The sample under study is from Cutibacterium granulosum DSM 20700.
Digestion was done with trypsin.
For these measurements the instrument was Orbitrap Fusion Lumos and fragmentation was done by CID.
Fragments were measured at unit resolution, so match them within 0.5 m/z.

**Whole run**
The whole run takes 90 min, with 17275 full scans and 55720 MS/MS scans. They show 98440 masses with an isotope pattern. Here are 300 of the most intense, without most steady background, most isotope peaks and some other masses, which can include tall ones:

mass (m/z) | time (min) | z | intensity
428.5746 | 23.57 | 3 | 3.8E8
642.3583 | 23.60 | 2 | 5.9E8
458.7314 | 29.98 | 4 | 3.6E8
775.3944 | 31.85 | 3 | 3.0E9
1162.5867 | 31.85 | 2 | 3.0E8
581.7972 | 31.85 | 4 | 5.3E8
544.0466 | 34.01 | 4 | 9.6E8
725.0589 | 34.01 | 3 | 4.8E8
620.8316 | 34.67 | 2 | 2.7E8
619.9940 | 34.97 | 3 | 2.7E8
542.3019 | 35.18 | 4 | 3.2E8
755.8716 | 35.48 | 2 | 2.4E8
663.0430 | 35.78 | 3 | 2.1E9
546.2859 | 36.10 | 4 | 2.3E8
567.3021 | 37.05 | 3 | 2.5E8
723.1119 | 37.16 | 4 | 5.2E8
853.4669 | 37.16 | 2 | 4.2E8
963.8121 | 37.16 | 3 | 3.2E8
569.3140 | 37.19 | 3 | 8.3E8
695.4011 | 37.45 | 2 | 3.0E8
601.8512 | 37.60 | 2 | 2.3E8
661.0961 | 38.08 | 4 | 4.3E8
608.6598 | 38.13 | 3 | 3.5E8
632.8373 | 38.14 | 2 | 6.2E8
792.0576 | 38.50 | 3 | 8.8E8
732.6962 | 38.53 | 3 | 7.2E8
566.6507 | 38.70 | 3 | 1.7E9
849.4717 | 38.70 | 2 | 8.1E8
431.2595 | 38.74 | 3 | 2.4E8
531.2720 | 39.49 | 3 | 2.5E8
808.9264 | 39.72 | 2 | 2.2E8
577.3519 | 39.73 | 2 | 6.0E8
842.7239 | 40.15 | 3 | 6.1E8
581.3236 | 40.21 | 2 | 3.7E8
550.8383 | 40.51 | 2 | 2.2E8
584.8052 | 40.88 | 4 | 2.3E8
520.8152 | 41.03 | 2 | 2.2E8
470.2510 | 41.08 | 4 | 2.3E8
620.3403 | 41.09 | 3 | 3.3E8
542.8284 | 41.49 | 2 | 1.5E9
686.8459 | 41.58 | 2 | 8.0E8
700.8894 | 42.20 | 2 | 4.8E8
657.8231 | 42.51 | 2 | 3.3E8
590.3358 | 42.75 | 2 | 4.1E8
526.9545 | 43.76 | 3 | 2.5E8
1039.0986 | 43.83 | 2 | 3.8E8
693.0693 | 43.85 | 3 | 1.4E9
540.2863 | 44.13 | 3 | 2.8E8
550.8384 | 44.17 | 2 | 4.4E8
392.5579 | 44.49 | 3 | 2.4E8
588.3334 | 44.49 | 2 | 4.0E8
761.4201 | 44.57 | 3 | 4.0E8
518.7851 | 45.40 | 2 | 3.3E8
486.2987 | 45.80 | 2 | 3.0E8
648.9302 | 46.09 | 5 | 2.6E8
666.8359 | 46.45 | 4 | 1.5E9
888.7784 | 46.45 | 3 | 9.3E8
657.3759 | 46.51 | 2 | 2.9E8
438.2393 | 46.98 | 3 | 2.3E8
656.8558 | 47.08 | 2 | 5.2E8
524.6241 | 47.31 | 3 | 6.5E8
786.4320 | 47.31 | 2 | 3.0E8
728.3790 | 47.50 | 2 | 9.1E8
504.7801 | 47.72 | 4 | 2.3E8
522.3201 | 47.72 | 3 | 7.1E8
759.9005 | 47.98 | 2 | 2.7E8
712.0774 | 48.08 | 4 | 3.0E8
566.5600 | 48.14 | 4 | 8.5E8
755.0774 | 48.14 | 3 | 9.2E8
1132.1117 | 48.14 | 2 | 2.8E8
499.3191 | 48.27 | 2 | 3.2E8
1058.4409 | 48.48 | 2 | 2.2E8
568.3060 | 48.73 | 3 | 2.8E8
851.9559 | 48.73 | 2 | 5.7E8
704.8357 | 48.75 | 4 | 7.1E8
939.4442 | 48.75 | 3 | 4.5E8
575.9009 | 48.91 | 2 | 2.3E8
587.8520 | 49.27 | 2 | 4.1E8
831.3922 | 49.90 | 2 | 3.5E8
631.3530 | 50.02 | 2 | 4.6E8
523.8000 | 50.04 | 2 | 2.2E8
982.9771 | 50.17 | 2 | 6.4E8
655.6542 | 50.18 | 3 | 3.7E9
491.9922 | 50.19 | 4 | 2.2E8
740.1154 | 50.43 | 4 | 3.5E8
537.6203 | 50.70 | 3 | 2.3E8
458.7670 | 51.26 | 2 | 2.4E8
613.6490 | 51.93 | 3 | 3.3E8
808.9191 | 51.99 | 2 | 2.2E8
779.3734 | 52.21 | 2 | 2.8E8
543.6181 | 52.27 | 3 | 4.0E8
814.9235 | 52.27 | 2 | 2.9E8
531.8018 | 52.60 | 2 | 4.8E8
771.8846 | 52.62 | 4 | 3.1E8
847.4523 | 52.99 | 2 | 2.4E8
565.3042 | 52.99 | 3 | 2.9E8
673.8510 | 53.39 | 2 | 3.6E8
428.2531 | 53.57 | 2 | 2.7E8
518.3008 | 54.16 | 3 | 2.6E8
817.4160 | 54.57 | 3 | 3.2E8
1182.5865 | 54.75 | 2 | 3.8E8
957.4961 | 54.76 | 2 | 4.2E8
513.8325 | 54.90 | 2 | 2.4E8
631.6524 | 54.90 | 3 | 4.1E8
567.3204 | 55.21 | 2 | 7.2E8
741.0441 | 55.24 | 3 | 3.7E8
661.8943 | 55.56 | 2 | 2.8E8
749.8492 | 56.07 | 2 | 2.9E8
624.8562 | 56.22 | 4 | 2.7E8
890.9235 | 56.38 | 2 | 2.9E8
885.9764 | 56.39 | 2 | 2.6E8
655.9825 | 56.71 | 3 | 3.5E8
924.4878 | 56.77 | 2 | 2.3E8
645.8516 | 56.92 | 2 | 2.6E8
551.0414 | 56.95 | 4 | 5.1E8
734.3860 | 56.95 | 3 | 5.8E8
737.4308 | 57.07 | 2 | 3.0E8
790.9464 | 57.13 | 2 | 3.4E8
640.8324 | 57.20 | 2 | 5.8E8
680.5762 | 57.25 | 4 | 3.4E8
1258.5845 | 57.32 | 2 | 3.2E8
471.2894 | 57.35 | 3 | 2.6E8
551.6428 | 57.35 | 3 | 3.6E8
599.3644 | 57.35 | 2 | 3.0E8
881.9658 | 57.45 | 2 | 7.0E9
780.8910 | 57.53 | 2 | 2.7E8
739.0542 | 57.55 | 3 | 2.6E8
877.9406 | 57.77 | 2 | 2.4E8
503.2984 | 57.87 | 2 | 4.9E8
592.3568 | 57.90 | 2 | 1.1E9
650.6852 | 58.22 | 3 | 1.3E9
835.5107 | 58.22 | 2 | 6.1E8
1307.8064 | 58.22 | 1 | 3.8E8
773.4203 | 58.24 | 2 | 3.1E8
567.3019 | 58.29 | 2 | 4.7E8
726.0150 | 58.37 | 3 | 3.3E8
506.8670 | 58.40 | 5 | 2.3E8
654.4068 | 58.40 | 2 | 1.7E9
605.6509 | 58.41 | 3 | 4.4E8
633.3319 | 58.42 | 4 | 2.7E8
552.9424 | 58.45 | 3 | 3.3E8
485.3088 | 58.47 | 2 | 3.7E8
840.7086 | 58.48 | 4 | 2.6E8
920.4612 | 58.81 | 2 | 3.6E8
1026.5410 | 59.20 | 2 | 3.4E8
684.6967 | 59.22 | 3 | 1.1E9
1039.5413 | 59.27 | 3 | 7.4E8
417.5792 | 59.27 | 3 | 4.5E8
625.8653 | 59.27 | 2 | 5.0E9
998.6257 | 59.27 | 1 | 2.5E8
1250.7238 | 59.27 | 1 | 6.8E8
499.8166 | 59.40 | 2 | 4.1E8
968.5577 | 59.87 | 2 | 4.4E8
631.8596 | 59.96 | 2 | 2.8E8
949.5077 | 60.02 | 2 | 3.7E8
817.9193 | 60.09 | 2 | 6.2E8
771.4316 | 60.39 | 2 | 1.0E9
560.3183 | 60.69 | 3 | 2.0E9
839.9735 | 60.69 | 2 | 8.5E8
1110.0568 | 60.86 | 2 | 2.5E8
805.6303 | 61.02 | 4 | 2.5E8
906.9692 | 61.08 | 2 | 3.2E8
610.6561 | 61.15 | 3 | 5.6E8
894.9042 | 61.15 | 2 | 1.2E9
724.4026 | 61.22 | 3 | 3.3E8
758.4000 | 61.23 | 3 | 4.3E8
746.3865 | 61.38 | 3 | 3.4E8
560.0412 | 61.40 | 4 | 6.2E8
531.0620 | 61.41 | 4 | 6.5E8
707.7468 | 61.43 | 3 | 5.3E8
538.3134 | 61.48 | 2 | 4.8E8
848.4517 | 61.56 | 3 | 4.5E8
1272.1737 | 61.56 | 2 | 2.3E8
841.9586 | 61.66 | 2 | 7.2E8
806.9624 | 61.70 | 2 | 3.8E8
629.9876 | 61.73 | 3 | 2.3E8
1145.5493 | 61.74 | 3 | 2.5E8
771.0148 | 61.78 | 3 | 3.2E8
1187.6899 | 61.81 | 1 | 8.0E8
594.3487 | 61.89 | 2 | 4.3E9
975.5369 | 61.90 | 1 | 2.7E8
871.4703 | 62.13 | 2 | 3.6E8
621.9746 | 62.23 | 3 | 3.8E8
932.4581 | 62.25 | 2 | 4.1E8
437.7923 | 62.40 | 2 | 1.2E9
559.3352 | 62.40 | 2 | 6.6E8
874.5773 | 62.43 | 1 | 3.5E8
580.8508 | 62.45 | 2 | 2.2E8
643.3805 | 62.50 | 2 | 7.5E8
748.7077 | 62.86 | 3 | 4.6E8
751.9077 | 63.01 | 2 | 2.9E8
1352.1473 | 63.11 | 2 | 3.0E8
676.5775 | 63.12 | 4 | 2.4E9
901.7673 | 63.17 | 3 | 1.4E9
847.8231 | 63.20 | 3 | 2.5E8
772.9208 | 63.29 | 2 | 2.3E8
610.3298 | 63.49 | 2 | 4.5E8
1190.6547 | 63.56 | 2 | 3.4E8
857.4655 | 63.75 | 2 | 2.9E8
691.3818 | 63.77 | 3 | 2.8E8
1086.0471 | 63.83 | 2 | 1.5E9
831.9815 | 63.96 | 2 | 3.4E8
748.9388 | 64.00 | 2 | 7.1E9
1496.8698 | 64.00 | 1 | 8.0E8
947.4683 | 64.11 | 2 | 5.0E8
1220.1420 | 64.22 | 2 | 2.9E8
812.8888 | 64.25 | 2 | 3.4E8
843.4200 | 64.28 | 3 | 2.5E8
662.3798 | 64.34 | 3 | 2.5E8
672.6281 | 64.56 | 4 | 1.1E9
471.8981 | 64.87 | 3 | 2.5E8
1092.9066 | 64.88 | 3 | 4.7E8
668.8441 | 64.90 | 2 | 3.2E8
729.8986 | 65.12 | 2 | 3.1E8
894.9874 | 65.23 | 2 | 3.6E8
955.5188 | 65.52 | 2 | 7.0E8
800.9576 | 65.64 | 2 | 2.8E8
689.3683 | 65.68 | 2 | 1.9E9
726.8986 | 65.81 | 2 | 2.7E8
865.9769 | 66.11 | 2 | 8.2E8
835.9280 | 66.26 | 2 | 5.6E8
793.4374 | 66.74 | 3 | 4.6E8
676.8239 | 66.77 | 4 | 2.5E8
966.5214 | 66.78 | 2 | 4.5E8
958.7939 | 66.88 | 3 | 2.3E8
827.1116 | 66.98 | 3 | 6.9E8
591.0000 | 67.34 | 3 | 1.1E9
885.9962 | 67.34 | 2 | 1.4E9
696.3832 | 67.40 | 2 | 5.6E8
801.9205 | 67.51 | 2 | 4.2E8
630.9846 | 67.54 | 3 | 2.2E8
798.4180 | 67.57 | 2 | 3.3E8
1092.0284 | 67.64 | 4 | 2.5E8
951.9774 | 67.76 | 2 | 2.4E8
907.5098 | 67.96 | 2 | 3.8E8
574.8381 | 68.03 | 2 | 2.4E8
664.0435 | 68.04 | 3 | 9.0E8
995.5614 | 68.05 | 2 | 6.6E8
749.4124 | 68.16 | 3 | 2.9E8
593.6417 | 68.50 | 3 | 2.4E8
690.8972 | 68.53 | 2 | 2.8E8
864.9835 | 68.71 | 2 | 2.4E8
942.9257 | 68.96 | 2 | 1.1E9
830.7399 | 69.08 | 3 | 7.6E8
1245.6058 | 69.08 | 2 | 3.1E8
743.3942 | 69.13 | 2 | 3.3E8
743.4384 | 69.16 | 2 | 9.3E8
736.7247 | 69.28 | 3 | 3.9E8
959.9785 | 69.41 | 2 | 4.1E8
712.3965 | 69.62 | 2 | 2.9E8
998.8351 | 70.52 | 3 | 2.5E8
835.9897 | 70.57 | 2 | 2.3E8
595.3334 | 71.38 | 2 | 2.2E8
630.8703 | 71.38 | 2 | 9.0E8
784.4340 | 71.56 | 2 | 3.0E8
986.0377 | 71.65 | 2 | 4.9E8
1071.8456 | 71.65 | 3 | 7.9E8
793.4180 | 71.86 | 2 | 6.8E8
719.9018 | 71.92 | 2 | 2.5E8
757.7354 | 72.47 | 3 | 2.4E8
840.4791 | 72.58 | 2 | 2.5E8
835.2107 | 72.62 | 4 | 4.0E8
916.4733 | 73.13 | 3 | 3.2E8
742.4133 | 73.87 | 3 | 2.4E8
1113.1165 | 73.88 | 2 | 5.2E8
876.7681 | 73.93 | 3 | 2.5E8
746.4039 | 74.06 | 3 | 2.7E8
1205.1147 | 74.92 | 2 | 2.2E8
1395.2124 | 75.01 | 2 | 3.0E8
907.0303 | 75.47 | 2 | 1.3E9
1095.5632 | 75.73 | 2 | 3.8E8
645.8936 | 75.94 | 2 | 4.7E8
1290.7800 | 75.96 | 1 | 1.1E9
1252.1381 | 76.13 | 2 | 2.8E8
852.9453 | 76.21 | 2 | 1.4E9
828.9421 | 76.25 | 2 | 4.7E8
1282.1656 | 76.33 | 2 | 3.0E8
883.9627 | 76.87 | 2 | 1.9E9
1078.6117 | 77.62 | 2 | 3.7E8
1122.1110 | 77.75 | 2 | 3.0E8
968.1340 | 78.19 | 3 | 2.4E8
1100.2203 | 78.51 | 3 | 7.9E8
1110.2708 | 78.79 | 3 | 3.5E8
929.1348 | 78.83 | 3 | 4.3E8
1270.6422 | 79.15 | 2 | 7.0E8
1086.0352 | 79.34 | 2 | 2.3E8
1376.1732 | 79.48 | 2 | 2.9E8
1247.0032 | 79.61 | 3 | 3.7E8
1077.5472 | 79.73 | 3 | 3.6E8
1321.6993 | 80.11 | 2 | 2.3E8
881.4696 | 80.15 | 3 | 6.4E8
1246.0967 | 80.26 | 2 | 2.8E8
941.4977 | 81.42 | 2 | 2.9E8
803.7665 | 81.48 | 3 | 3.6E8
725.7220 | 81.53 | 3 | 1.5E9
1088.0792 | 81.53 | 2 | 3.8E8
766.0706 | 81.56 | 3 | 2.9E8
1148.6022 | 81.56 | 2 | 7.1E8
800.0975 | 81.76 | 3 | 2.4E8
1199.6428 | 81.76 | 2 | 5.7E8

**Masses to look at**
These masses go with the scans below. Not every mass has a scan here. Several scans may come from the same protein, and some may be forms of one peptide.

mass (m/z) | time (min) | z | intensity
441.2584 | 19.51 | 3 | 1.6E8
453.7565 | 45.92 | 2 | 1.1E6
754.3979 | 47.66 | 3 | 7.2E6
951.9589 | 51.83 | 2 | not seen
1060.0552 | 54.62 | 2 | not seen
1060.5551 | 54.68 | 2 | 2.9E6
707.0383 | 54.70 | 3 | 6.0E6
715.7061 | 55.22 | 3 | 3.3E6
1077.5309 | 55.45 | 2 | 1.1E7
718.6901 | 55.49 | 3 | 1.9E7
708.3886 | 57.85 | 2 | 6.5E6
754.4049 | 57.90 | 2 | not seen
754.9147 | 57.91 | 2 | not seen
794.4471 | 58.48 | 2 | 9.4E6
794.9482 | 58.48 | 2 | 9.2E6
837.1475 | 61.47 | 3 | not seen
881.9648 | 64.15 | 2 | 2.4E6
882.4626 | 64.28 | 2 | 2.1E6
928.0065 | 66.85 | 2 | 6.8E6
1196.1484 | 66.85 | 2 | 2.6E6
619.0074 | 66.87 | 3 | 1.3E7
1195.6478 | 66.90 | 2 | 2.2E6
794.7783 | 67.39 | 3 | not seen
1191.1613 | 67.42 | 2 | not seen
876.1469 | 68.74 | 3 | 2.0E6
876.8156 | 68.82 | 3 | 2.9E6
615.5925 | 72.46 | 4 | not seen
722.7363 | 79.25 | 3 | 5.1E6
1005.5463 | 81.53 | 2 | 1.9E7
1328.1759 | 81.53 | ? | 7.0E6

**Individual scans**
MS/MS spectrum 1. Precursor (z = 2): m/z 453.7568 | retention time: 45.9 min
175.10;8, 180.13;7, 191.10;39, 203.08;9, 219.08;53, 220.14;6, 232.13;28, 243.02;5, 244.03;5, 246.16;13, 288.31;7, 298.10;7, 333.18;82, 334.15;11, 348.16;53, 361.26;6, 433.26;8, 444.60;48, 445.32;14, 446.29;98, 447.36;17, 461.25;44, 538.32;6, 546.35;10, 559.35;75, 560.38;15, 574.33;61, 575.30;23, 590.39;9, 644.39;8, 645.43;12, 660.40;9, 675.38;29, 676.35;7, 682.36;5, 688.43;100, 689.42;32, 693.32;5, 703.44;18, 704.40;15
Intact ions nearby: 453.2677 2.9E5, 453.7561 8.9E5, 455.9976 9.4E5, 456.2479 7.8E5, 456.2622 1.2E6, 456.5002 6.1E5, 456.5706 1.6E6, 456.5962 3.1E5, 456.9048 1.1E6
Proposed peptide: AFELLTGR
Estimated confidence: high
Lower-ranked matches: none
Peak identities:
175.10  y1
191.10  a2
219.08  b2
232.13  y2
333.18  y3
348.16  b3
433.26  a4
444.60  prec-H2O^2+
446.29  y4
447.36  y4 isotope
461.25  b4
546.35  a5
559.35  y5
560.38  y5 isotope
574.33  b5
575.30  b5 isotope
675.38  b6
676.35  b6 isotope
688.43  y6
689.42  y6 isotope

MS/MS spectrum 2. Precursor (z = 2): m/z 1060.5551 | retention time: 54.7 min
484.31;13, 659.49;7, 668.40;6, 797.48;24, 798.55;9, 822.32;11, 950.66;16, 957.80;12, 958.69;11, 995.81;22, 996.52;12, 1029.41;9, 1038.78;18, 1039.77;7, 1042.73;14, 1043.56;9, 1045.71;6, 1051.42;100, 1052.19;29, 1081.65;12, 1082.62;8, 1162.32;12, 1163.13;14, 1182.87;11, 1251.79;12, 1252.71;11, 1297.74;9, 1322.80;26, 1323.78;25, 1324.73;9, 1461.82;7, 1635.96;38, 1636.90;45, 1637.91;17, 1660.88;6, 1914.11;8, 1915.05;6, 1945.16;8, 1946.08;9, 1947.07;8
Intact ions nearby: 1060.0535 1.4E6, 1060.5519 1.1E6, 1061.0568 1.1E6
Proposed peptide: EVVRPSEAGLMGAYGAALTAR with an M+1 precursor
Estimated confidence: high
Lower-ranked matches: none
Peak identities:
484.31  b4
659.49  y7
668.40  b6
797.48  b7
798.55  b7 isotope
822.32  y8
950.66  y10
995.81  y20^2+
1038.78  b10
1039.77  b10 isotope
1051.42  prec-H2O^2+
1081.65  y11
1082.62  y11 isotope
1251.79  y13
1252.71  y13 isotope
1297.74  b13
1322.80  y14
1323.78  y14 isotope
1635.96  y17
1636.90  y17 isotope
1945.16  b20
1946.08  b20 isotope

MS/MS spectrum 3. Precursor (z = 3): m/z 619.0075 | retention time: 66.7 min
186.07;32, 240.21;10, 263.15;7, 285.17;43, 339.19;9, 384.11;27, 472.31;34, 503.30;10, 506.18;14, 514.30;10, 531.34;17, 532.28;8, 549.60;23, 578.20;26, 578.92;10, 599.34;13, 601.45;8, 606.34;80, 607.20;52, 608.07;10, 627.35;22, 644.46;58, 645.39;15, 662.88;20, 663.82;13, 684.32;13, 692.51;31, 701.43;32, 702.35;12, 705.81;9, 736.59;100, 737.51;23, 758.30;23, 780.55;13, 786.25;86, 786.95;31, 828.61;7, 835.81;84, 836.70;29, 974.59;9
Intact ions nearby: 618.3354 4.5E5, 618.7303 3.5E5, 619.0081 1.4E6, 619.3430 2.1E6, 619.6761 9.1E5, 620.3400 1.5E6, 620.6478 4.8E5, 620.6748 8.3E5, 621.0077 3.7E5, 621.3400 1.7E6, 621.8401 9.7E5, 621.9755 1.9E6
Proposed peptide: GQVVFLGGPLHFMPSLR
Estimated confidence: high
Lower-ranked matches: none
Peak identities:
186.07  b2
285.17  b3
384.11  b4
472.31  y4
503.30  a5
514.30  b5-NH3
531.34  b5
532.28  b5 isotope
549.60  y9^2+
578.20  y10^2+
606.34  y11^2+
644.46  b6
645.39  b6 isotope
662.88  y12^2+
684.32  b7-NH3 or b13-NH3^2+
692.51  b13^2+
701.43  b7
702.35  b7 isotope
736.59  y13^2+
758.30  b8
786.25  y14^2+
835.81  y15^2+

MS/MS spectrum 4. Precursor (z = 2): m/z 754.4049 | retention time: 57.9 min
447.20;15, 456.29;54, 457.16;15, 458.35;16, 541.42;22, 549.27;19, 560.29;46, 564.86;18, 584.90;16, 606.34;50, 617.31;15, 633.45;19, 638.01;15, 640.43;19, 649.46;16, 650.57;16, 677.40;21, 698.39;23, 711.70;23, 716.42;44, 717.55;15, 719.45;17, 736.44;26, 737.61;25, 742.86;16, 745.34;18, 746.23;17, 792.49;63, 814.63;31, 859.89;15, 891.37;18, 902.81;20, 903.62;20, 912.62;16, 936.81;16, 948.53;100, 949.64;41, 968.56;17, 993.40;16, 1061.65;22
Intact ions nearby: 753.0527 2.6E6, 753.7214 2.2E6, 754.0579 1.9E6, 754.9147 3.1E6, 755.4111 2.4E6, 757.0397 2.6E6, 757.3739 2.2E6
Proposed peptide: GELFLGVDAGSTTIK
Estimated confidence: high
Lower-ranked matches: none
Peak identities:
447.20  b4
549.27  y5
560.29  b5
606.34  y6
617.31  b6
677.40  y7
698.39  b7-H2O
716.42  b7
717.55  b7 isotope
745.34  prec-H2O^2+
792.49  y8
891.37  y9
948.53  y10
949.64  y10 isotope
1061.65  y11

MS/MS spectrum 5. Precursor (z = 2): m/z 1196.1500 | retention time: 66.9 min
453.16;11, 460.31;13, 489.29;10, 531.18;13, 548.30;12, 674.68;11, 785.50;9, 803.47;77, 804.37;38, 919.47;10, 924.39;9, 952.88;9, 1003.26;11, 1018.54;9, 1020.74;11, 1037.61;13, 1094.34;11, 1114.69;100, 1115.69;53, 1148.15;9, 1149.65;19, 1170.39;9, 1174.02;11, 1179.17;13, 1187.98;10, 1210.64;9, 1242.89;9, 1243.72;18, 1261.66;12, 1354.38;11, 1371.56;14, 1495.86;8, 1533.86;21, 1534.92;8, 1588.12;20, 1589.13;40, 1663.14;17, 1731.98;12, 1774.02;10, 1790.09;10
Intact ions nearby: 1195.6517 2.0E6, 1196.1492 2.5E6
Proposed peptide: GFLAVLQQYQKPVDAALGTSQ[Deamidated]R
Estimated confidence: low
Lower-ranked matches: GFLAVLQQYQ[Deamidated]KPVDAALGTSQR [very low]
Peak identities (best match):
460.31  a5
919.47  y9
952.88  y17^2+
1018.54  y10
1020.74  b9
1037.61  y19^2+
1094.34  y20^2+
1115.69  y11
1243.72  y12
1588.12  b14
1663.14  y15
1774.02  y16-NH3

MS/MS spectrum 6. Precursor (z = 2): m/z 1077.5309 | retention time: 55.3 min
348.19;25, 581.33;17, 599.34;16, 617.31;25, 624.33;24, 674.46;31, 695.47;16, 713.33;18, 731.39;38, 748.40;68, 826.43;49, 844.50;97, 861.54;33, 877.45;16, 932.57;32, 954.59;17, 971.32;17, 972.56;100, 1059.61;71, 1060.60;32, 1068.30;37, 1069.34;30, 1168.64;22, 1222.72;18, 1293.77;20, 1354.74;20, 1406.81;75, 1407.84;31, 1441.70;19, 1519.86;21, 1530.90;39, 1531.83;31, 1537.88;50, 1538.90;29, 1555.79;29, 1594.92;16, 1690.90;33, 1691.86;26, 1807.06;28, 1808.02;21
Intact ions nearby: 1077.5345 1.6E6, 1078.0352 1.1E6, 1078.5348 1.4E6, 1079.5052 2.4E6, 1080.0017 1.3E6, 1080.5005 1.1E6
Proposed peptide: AAAHLC[Carbamidomethyl]PGVTSIIDIGGQDMK
Estimated confidence: fairly high
Lower-ranked matches: none
Peak identities:
617.31  y6-H2O
624.33  b6
731.39  y7-NH3
748.40  y7
877.45  b9
971.32  y18^2+
1068.30  prec-H2O^2+
1406.81  b14
1407.84  b14 isotope
1519.86  b15
1530.90  y15
1531.83  y15 isotope
1690.90  y16
1691.86  y16 isotope

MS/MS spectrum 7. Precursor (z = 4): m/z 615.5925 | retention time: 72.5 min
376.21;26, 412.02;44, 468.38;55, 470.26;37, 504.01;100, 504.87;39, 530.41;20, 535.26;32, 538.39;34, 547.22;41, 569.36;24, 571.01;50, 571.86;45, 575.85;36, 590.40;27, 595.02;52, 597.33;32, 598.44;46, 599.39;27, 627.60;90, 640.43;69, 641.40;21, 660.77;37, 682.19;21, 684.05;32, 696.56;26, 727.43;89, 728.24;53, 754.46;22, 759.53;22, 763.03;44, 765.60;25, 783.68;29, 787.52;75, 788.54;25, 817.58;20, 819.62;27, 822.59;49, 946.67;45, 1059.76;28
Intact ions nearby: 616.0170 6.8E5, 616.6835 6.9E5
Proposed peptide: HRADITGALASLLADAAEALPARR
Estimated confidence: fairly high
Lower-ranked matches: none
Peak identities:
376.21  b7^2+
412.02  b8^2+
468.38  b9^2+
504.01  b10^2+
627.60  y12^2+
660.77  b13^2+ or y20^3+
684.05  y13^2+
727.43  y14^2+
763.03  y15^2+
819.62  y16^2+
822.59  b8

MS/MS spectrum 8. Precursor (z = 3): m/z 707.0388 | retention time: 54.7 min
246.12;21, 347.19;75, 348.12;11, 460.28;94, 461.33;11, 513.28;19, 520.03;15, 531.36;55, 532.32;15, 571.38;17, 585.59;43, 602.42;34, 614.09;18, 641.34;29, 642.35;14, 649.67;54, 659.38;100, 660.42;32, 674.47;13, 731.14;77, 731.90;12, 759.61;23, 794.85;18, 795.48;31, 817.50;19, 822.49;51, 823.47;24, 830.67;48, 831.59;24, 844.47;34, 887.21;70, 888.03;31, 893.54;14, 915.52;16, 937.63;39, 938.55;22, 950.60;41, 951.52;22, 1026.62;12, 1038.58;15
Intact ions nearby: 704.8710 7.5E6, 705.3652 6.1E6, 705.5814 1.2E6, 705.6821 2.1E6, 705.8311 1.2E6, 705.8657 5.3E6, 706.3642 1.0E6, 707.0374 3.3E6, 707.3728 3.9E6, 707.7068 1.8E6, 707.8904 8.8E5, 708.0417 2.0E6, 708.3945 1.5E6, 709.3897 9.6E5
Proposed peptide: EVVRPSEAGLMGAYGAALTAR
Estimated confidence: high
Lower-ranked matches: none
Peak identities:
246.12  y2
347.19  y3
460.28  y4
461.33  y4 isotope
513.28  y5-H2O
520.03  b10^2+
531.36  y5
532.32  y5 isotope
585.59  b11^2+
602.42  y6
614.09  b12^2+
641.34  y7-H2O
649.67  b13^2+
659.38  y7
660.42  y7 isotope
731.14  b14^2+
759.61  b15^2+
794.85  b16^2+
822.49  y8
823.47  y8 isotope
830.67  b17^2+
887.21  b18^2+
893.54  y9
937.63  b19^2+
950.60  y10
951.52  y10 isotope
1038.58  b10

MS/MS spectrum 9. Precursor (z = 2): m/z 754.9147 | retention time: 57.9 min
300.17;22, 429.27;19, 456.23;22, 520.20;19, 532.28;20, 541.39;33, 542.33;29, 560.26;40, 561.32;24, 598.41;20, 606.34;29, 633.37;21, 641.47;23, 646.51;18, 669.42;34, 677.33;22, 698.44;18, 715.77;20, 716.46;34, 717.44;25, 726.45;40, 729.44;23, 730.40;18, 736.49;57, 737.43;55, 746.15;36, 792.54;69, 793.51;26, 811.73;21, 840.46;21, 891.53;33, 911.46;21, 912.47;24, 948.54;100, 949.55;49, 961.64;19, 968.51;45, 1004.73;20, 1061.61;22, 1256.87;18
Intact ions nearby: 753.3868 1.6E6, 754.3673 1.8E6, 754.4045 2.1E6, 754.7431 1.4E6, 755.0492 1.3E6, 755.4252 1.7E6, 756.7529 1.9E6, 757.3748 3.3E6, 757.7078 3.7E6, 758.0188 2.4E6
Proposed peptide: GELFLGVDAGSTTIK with an M+1 precursor
Estimated confidence: fairly high
Lower-ranked matches: none
Peak identities:
300.17  b3
429.27  b4-H2O
532.28  y5-NH3 or a5
560.26  b5
606.34  y6
677.33  y7
698.44  b7-H2O
716.46  b7
792.54  y8
793.51  y8 isotope
891.53  y9
948.54  y10
949.55  y10 isotope
1061.61  y11

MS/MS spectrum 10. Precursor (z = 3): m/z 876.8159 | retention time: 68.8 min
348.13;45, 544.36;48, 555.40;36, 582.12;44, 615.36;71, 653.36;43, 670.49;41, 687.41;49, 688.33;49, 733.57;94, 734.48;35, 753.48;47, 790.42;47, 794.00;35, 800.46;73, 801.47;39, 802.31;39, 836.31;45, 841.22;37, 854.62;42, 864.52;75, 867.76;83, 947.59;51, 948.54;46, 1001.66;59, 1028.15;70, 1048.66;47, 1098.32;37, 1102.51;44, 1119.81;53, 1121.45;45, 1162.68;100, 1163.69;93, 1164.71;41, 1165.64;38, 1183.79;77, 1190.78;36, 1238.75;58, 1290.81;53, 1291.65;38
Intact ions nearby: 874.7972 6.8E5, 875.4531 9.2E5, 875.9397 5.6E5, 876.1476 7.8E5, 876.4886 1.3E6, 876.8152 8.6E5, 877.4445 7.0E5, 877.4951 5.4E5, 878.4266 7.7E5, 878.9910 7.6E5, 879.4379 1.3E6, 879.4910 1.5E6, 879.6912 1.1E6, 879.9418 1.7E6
Proposed peptide: LTDPAQLGDKVVVQ[Deamidated]GGTFLNDAVLR with an M+1 precursor
Estimated confidence: low
Lower-ranked matches: LTDPAQLGDKVVVQGGTFLNDAVLR with an M+2 precursor [very low]; LTDPAQ[Deamidated]LGDKVVVQGGTFLNDAVLR with an M+1 precursor [very low]
A deamidated peptide is hard to tell from a heavier isotope of the unmodified one.
Peak identities (best match):
687.41  y6
733.57  b14^2+
790.42  b16^2+
800.46  y7
801.47  y7 isotope
841.22  b17^2+
947.59  y8
1001.66  y19^2+
1028.15  b20^2+
1048.66  y9
1121.45  b22^2+
1162.68  y11
1163.69  y11 isotope

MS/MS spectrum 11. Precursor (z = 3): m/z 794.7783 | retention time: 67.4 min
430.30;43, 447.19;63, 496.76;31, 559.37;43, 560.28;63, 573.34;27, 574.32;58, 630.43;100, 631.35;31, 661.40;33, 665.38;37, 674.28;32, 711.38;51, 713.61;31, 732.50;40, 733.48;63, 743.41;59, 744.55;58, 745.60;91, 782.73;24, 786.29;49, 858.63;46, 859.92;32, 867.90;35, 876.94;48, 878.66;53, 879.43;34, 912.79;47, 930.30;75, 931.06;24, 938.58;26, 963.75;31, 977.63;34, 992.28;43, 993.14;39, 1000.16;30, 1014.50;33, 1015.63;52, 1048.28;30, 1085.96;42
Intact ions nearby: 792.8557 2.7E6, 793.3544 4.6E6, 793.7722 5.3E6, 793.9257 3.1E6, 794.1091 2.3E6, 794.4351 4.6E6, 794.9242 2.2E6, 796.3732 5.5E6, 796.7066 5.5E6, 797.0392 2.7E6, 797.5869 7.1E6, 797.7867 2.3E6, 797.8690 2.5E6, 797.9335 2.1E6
Proposed peptide: THTILVPQLATYQTAIAEAALR with an M+1 precursor
Estimated confidence: low
Lower-ranked matches: THTILVPQLATYQ[Deamidated]TAIAEAALR [very low]; THTILVPQ[Deamidated]LATYQTAIAEAALR [very low]
Peak identities (best match):
430.30  y4
559.37  y5
630.43  y6
631.35  y6 isotope
665.38  b6
743.41  y7

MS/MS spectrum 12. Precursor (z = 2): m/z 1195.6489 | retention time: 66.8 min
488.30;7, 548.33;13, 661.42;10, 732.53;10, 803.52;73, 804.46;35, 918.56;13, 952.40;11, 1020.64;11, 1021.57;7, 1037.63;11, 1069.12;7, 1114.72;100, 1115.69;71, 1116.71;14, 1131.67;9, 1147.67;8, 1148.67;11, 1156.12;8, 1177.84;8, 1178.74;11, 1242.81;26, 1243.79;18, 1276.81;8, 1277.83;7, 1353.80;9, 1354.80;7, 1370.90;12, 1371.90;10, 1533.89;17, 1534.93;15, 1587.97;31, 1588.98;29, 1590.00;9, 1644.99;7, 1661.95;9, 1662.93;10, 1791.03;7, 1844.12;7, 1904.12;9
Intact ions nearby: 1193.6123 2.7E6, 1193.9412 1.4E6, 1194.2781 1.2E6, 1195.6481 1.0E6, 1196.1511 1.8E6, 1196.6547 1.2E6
Proposed peptide: GFLAVLQQYQKPVDAALGTSQR
Estimated confidence: high
Lower-ranked matches: none
Peak identities:
488.30  b5
548.33  y5
661.42  y6
732.53  y7
803.52  y8
804.46  y8 isotope
918.56  y9
952.40  y17^2+
1020.64  b9
1021.57  b9 isotope
1114.72  y11
1115.69  y11 isotope
1131.67  b10-NH3
1148.67  b10
1242.81  y12
1243.79  y12 isotope
1276.81  b11
1277.83  b11 isotope
1353.80  y13-NH3
1354.80  y13-NH3 isotope
1370.90  y13
1371.90  y13 isotope
1533.89  y14
1534.93  y14 isotope
1587.97  b14
1588.98  b14 isotope
1644.99  y15-NH3
1661.95  y15
1662.93  y15 isotope

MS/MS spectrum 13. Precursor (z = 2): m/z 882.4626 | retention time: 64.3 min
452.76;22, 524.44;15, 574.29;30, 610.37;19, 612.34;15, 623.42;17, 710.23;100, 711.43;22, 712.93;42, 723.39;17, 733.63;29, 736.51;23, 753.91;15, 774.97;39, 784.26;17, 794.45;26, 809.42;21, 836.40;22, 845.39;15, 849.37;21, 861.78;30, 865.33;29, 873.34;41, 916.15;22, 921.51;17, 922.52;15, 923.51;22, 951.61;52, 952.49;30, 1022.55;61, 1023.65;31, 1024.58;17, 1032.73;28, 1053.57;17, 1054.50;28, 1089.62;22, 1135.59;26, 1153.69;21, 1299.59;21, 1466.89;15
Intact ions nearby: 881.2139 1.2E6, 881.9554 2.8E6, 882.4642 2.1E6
Proposed peptide: EGASPADIAAGLSYSVVR with an M+1 precursor
Estimated confidence: fairly high
Lower-ranked matches: none
Peak identities:
610.37  b7-H2O
623.42  y5
710.23  y6
723.39  b8-H2O
794.45  b9-H2O
865.33  b10-H2O
873.34  prec-H2O^2+
951.61  y9
952.49  y9 isotope
1022.55  y10
1023.65  y10 isotope
1053.57  b12
1135.59  y11

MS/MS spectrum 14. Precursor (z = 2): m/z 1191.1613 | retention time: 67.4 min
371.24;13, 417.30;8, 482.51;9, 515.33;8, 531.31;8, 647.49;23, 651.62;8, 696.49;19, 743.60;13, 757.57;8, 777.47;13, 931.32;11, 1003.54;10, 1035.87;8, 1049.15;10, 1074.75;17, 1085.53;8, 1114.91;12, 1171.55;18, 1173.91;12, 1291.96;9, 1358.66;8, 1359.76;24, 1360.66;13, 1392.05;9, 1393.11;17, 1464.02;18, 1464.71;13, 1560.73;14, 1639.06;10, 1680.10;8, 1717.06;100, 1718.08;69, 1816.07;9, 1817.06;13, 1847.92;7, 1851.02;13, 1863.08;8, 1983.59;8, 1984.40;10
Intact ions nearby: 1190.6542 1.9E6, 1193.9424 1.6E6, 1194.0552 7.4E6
Proposed peptide: THTILVPQLATYQTAIAEAALR
Estimated confidence: low
Lower-ranked matches: none
Peak identities:
647.49  b6-H2O
743.60  y7
1003.54  b9
1074.75  b10
1639.06  b15
1717.06  y16
1718.08  y16 isotope
1816.07  y17

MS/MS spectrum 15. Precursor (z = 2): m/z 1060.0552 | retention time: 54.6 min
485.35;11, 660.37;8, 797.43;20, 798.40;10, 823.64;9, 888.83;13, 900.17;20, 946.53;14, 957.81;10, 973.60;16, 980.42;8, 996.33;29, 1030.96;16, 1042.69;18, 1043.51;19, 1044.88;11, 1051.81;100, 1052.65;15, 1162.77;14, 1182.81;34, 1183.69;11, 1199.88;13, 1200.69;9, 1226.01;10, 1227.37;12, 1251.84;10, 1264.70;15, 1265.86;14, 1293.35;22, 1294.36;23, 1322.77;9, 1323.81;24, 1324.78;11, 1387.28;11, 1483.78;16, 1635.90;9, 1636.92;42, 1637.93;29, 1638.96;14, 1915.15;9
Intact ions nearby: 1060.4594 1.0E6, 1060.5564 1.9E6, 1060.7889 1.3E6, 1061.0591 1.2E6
Proposed peptide: EVVRPSEAGLMGAYGAALTAR
Estimated confidence: low
Lower-ranked matches: none
Peak identities:
797.43  b7
798.40  b7 isotope
1251.84  y13
1322.77  y14
1635.90  y17

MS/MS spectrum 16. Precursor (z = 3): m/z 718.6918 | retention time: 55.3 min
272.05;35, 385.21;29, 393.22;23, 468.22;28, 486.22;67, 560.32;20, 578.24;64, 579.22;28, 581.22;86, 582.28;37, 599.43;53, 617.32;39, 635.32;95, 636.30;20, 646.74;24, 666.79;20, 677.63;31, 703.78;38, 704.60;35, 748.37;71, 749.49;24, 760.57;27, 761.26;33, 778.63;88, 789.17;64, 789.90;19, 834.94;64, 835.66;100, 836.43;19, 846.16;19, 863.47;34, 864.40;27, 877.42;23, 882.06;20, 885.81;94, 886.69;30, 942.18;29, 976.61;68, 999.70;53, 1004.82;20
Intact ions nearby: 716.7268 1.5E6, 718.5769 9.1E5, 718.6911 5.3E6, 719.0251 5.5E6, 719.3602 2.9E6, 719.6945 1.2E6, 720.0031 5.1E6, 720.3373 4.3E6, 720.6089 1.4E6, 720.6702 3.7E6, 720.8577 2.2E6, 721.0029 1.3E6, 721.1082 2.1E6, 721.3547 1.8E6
Proposed peptide: AAAHLC[Carbamidomethyl]PGVTSIIDIGGQDMK
Estimated confidence: fairly high
Lower-ranked matches: none
Peak identities:
393.22  y3
560.32  y5-H2O
578.24  y5
579.22  y5 isotope
635.32  y6
636.30  y6 isotope
646.74  b13^2+
703.78  b14^2+
748.37  y7
749.49  y7 isotope
760.57  b15^2+
789.17  b16^2+
846.16  y16^2+
863.47  y8
877.42  b9
976.61  y9
1004.82  b20^2+

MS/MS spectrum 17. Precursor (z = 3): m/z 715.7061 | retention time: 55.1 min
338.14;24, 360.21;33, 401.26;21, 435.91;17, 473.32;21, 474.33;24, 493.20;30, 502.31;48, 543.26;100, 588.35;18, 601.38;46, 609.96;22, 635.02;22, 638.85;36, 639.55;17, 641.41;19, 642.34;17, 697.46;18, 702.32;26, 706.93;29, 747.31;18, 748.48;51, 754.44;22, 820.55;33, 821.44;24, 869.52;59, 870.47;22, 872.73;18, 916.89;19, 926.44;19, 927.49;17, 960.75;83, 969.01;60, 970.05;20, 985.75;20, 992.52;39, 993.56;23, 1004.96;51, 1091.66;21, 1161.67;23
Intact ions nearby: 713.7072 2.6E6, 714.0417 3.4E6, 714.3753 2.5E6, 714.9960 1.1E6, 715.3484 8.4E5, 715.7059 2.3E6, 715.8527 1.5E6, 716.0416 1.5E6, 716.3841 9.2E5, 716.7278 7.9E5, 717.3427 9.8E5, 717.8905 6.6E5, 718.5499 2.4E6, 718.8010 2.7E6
Proposed peptide: HAFATILDGKVDEFVTPER
Estimated confidence: high
Lower-ranked matches: none
Peak identities:
338.14  b3-H2O
401.26  y3
502.31  y4
601.38  y5
635.02  b12^2+
638.85  y11^2+
641.41  b6
748.48  y6
754.44  b7
869.52  b8
870.47  b8 isotope
926.44  b9
969.01  y17^2+
992.52  y8
993.56  y8 isotope
1004.96  y18^2+
1091.66  y9

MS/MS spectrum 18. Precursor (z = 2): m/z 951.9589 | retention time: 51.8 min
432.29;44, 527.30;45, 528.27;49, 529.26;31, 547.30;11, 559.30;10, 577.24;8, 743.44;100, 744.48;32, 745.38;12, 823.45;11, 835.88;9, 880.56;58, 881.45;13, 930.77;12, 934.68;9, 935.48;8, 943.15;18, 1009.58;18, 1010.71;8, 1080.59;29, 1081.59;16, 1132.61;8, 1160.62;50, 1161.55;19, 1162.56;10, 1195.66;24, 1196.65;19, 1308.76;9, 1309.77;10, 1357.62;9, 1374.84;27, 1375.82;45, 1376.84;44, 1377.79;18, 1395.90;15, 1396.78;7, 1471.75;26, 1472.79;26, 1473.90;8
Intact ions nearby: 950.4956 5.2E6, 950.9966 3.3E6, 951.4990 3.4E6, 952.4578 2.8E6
Proposed peptide: SFAAMSLDAEHPVDLGSR
Estimated confidence: high
Lower-ranked matches: none
Peak identities:
432.29  y4
547.30  y5
577.24  b6-H2O
743.44  y7
744.48  y7 isotope
823.45  b8
880.56  y8
881.45  y8 isotope
943.15  prec-H2O^2+
1009.58  y9
1010.71  y9 isotope
1080.59  y10
1081.59  y10 isotope
1132.61  a11
1160.62  b11
1161.55  b11 isotope
1195.66  y11
1196.65  y11 isotope
1308.76  y12
1395.90  y13
1396.78  y13 isotope
1471.75  b14
1472.79  b14 isotope

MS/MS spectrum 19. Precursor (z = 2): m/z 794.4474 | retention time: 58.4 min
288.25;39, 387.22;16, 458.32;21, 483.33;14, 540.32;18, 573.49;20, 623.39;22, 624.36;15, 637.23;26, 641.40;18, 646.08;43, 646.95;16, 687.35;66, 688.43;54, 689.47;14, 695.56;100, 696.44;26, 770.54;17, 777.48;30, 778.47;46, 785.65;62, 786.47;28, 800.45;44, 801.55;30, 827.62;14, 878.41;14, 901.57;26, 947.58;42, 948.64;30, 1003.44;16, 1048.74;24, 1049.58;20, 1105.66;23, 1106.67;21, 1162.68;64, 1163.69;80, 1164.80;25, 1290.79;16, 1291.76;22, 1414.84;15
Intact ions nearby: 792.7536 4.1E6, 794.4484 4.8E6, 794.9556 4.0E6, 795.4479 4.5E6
Proposed peptide: VVVQGGTFLNDAVLR
Estimated confidence: high
Lower-ranked matches: none
Peak identities:
288.25  y2
387.22  y3
458.32  y4
483.33  b5
540.32  b6
573.49  y5
623.39  b7-H2O
641.40  b7
646.08  y12^2+
687.35  y6
695.56  y13^2+
770.54  b8-H2O
785.65  prec-H2O^2+
800.45  y7
901.57  b9
947.58  y8
948.64  y8 isotope
1048.74  y9
1049.58  y9 isotope
1105.66  y10
1162.68  y11
1290.79  y12

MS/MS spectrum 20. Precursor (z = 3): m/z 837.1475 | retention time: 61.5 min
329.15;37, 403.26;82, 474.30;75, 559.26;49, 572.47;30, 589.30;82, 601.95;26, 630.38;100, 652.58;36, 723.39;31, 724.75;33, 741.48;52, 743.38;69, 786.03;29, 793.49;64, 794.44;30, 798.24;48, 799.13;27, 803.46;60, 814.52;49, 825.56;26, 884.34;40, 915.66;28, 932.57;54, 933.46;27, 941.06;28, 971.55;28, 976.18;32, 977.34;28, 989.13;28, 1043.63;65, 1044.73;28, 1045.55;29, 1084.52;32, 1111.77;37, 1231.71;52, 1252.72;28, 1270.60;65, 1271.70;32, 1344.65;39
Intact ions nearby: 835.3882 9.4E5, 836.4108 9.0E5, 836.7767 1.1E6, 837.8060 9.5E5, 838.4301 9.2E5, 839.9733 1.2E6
Proposed peptide: KTHTILVPQLATYQTAIAEAALR
Estimated confidence: fairly high
Lower-ranked matches: none
Peak identities:
559.26  y5
601.95  b11^2+
630.38  y6
652.58  b12^2+
741.48  b21^3+
743.38  y7
793.49  b7
794.44  b7 isotope
798.24  b14^2+
814.52  y8
884.34  b16^2+
915.66  y9
976.18  b18^2+
1043.63  y10
1044.73  y10 isotope
1111.77  b21^2+

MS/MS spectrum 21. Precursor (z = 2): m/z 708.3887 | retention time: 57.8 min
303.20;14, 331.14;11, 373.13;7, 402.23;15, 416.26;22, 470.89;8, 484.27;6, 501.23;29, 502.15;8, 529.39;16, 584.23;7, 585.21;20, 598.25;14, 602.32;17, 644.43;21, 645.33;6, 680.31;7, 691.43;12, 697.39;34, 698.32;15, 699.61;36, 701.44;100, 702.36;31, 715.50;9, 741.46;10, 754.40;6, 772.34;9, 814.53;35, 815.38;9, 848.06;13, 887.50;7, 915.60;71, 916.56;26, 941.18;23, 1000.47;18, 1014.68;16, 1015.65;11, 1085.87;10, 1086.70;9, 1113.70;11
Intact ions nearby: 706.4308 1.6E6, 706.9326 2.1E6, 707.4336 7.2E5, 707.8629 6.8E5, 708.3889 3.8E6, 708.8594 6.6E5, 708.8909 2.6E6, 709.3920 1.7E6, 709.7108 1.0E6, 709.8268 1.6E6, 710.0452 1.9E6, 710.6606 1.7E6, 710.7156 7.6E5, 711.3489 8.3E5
Proposed peptide: MAQAVTLGDLIQR
Estimated confidence: high
Lower-ranked matches: none
Peak identities:
303.20  y2 or a3
331.14  b3
402.23  b4
416.26  y3
484.27  b5-NH3
501.23  b5
502.15  b5 isotope
529.39  y4
584.23  b6-H2O
585.21  b6-NH3
602.32  b6
644.43  y5
645.33  y5 isotope
697.39  b7-H2O
698.32  b7-H2O isotope
699.61  prec-H2O^2+
701.44  y6
702.36  y6 isotope
715.50  b7
754.40  b8-H2O
772.34  b8
814.53  y7
815.38  y7 isotope
887.50  b9
915.60  y8
916.56  y8 isotope
1000.47  b10
1014.68  y9
1015.65  y9 isotope
1113.70  b11

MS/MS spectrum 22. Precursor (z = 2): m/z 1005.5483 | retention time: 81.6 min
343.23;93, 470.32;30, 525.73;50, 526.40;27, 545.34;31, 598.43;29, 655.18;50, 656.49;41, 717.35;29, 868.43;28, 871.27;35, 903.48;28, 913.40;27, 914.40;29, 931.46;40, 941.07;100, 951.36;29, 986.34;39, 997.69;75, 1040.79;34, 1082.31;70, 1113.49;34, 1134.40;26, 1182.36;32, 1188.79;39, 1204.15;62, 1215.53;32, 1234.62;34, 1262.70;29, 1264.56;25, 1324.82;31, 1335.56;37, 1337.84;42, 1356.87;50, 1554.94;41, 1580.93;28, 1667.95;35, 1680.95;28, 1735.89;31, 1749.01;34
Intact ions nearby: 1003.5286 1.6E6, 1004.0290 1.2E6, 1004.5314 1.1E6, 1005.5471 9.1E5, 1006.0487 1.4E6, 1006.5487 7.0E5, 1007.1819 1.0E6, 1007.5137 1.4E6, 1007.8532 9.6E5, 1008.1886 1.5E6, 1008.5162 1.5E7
Proposed peptide: ADITGALASLLADAAEALPAR
Estimated confidence: low
Lower-ranked matches: none
Peak identities:
343.23  y3
656.49  y6
903.48  y19-H2O^2+
913.40  y9 or b10
1554.94  b17
1667.95  b18

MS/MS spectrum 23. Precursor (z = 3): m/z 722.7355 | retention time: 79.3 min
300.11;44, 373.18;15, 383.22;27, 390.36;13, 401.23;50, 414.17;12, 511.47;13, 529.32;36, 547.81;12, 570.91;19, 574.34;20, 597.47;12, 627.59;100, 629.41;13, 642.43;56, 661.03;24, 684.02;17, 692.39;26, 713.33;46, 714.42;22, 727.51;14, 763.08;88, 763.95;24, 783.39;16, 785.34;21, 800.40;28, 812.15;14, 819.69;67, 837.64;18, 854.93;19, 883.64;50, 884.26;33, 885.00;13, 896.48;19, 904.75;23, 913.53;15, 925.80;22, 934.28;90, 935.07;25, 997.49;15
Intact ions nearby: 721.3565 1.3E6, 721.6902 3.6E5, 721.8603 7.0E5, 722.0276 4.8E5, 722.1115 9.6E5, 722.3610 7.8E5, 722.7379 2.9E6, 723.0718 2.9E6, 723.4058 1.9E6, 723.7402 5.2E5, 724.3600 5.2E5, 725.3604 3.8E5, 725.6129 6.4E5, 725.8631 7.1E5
Relative to scan 7, this peptide measures about 293.16 Da lighter. Shared peaks include that scan's y12^2+, y13^2+, y14^2+, y15^2+ and y16^2+. Shifted by that mass: scan 7's b8 to 529.32 (b6 here).
Proposed peptide: ADITGALASLLADAAEALPARR
Estimated confidence: high
Lower-ranked matches: none
Peak identities:
300.11  b3
373.18  a4
383.22  b4-H2O
401.23  b4
529.32  b6
570.91  y11^2+
627.59  y12^2+
642.43  b7 or b14^2+
661.03  y20^3+
684.02  y13^2+
713.33  b8
714.42  b8 isotope
727.51  y14^2+
763.08  y15^2+
800.40  b9
819.69  y16^2+
854.93  y17^2+
883.64  y8 or y18^2+
913.53  b10
934.28  y19^2+

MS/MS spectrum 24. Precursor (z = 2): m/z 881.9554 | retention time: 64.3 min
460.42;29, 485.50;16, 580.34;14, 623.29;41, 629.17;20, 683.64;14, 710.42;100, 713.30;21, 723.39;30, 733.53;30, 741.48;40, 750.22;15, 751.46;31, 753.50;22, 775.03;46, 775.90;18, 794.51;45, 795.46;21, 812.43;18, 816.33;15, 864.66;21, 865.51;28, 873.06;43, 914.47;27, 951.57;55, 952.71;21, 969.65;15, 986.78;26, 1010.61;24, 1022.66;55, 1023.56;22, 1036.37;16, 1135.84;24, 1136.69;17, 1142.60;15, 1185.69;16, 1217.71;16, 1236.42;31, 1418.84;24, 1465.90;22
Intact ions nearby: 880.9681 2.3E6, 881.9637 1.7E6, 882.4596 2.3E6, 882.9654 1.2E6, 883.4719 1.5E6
Proposed peptide: EGASPADIAAGLSYSVVR
Estimated confidence: fairly high
Lower-ranked matches: none
Peak identities:
460.42  y4
623.29  y5
710.42  y6
713.30  a8
723.39  b8-H2O
741.48  b8
753.50  y15^2+
794.51  b9-H2O
795.46  b9-H2O isotope
812.43  b9
865.51  b10-H2O
873.06  prec-H2O^2+
951.57  y9
952.71  y9 isotope
1022.66  y10
1023.56  y10 isotope
1135.84  y11
1136.69  y11 isotope
1418.84  y14

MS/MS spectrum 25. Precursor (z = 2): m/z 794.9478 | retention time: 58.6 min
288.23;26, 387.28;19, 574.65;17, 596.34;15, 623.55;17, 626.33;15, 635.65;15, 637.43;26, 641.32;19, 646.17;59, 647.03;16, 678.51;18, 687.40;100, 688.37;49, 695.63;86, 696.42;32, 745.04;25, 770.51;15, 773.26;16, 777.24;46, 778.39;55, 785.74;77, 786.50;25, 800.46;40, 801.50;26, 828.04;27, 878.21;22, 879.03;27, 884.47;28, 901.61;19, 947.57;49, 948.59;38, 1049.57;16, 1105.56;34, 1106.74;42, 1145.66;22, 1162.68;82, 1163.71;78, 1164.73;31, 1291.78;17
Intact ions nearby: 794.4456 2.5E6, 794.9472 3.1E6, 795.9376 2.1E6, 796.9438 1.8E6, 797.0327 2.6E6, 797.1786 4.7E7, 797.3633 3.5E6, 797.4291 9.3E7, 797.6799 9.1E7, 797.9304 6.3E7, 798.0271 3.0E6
Proposed peptide: VVVQGGTFLNDAVLR with an M+1 precursor
Estimated confidence: fairly high
Lower-ranked matches: VVVQGGTFLN[Deamidated]DAVLR [very low]
A deamidated peptide is hard to tell from a heavier isotope of the unmodified one.
Peak identities (best match):
288.23  y2
387.28  y3
641.32  b7
646.17  y12^2+
687.40  y6
688.37  y6 isotope
695.63  y13^2+
745.04  y14^2+
770.51  b8-H2O
785.74  prec-H2O^2+
800.46  y7
801.50  y7 isotope
884.47  b9-NH3
901.61  b9
947.57  y8
948.59  y8 isotope
1105.56  y10
1145.66  y11-NH3
1162.68  y11

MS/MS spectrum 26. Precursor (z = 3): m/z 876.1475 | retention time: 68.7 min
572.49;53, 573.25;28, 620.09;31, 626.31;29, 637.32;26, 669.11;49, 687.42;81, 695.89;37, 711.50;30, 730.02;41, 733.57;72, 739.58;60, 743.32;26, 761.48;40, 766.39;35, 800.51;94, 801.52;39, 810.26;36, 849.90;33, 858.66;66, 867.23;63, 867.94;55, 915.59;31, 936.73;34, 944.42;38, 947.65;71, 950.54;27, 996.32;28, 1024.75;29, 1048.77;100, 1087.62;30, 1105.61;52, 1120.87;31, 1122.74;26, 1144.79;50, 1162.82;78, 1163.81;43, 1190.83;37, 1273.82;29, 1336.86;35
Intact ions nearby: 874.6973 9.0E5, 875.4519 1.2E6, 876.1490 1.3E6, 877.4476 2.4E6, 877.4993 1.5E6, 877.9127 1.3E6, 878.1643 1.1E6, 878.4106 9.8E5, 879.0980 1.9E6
Relative to scan 19, the neutral mass is about 1038.54 Da heavier. Recurring here: that scan's y6, y7, y8, y9, y10 and y11.
Proposed peptide: LTDPAQLGDKVVVQGGTFLNDAVLR
Estimated confidence: high
Lower-ranked matches: none
Peak identities:
626.31  b6
637.32  y12-H2O^2+ or y12-NH3^2+
669.11  b13^2+
687.42  y6
711.50  a7
739.58  b7
761.48  b15^2+
800.51  y7
801.52  y7 isotope
858.66  y16^2+
944.42  y18^2+
947.65  y8
1048.77  y9
1105.61  y10
1120.87  b22^2+
1162.82  y11
1163.81  y11 isotope
1273.82  y12-NH3
1336.86  b13

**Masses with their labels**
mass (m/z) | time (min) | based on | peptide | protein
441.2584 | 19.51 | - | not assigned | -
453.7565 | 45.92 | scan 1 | AFELLTGR | CoA-substrate-specific enzyme activase (U1GMX3)
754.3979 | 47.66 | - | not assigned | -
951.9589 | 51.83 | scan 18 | SFAAMSLDAEHPVDLGSR | CoA-substrate-specific enzyme activase (U1GMX3)
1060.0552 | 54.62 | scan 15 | EVVRPSEAGLMGAYGAALTAR (uncertain) | CoA-substrate-specific enzyme activase (U1GMX3), if the peptide is right
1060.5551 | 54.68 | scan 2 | EVVRPSEAGLMGAYGAALTAR with an M+1 precursor | CoA-substrate-specific enzyme activase (U1GMX3)
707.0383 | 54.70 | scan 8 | EVVRPSEAGLMGAYGAALTAR | CoA-substrate-specific enzyme activase (U1GMX3)
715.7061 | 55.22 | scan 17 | HAFATILDGKVDEFVTPER | CoA-substrate-specific enzyme activase (U1GMX3)
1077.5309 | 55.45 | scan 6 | AAAHLC[Carbamidomethyl]PGVTSIIDIGGQDMK | CoA-substrate-specific enzyme activase (U1GMX3)
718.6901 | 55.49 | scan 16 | AAAHLC[Carbamidomethyl]PGVTSIIDIGGQDMK | CoA-substrate-specific enzyme activase (U1GMX3)
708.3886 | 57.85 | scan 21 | MAQAVTLGDLIQR | CoA-substrate-specific enzyme activase (U1GMX3)
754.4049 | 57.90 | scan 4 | GELFLGVDAGSTTIK | CoA-substrate-specific enzyme activase (U1GMX3)
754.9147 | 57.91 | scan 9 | GELFLGVDAGSTTIK with an M+1 precursor | CoA-substrate-specific enzyme activase (U1GMX3)
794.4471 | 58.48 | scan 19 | VVVQGGTFLNDAVLR | CoA-substrate-specific enzyme activase (U1GMX3)
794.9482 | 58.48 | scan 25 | VVVQGGTFLNDAVLR with an M+1 precursor | CoA-substrate-specific enzyme activase (U1GMX3)
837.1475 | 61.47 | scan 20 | KTHTILVPQLATYQTAIAEAALR | CoA-substrate-specific enzyme activase (U1GMX3)
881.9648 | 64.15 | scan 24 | EGASPADIAAGLSYSVVR | CoA-substrate-specific enzyme activase (U1GMX3)
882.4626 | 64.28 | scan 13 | EGASPADIAAGLSYSVVR with an M+1 precursor | CoA-substrate-specific enzyme activase (U1GMX3)
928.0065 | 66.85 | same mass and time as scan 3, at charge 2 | GQVVFLGGPLHFMPSLR | CoA-substrate-specific enzyme activase (U1GMX3)
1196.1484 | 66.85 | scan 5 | GFLAVLQQYQKPVDAALGTSQ[Deamidated]R (uncertain) | CoA-substrate-specific enzyme activase (U1GMX3)
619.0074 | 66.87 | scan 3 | GQVVFLGGPLHFMPSLR | CoA-substrate-specific enzyme activase (U1GMX3)
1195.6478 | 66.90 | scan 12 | GFLAVLQQYQKPVDAALGTSQR | CoA-substrate-specific enzyme activase (U1GMX3)
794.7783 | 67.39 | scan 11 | THTILVPQLATYQTAIAEAALR with an M+1 precursor (uncertain) | CoA-substrate-specific enzyme activase (U1GMX3), if the peptide is right
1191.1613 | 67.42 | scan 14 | THTILVPQLATYQTAIAEAALR (uncertain) | CoA-substrate-specific enzyme activase (U1GMX3), if the peptide is right
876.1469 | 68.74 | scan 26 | LTDPAQLGDKVVVQGGTFLNDAVLR | CoA-substrate-specific enzyme activase (U1GMX3)
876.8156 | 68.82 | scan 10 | LTDPAQLGDKVVVQ[Deamidated]GGTFLNDAVLR with an M+1 precursor (uncertain) | CoA-substrate-specific enzyme activase (U1GMX3)
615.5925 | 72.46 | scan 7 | HRADITGALASLLADAAEALPARR | CoA-substrate-specific enzyme activase (U1GMX3)
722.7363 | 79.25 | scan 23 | ADITGALASLLADAAEALPARR | CoA-substrate-specific enzyme activase (U1GMX3)
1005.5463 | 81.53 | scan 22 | ADITGALASLLADAAEALPAR (uncertain) | CoA-substrate-specific enzyme activase (U1GMX3), if the peptide is right
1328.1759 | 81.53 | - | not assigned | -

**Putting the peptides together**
- Scans 1, 2, 3, 4, 5, 6, 7, 8, 9, 10, 12, 13, 16, 17, 18, 19, 20, 21, 23, 24, 25 and 26: 15 peptides of CoA-substrate-specific enzyme activase (H641_01653, U1GMX3). These scans cover residues 40-63, 214-249, 321-335, 410-430, 469-486, 501-518, 527-580, 1023-1045, 1156-1168 and 1302-1323 of its 1492 residues. Scans 11, 14, 15 and 22 may belong here too.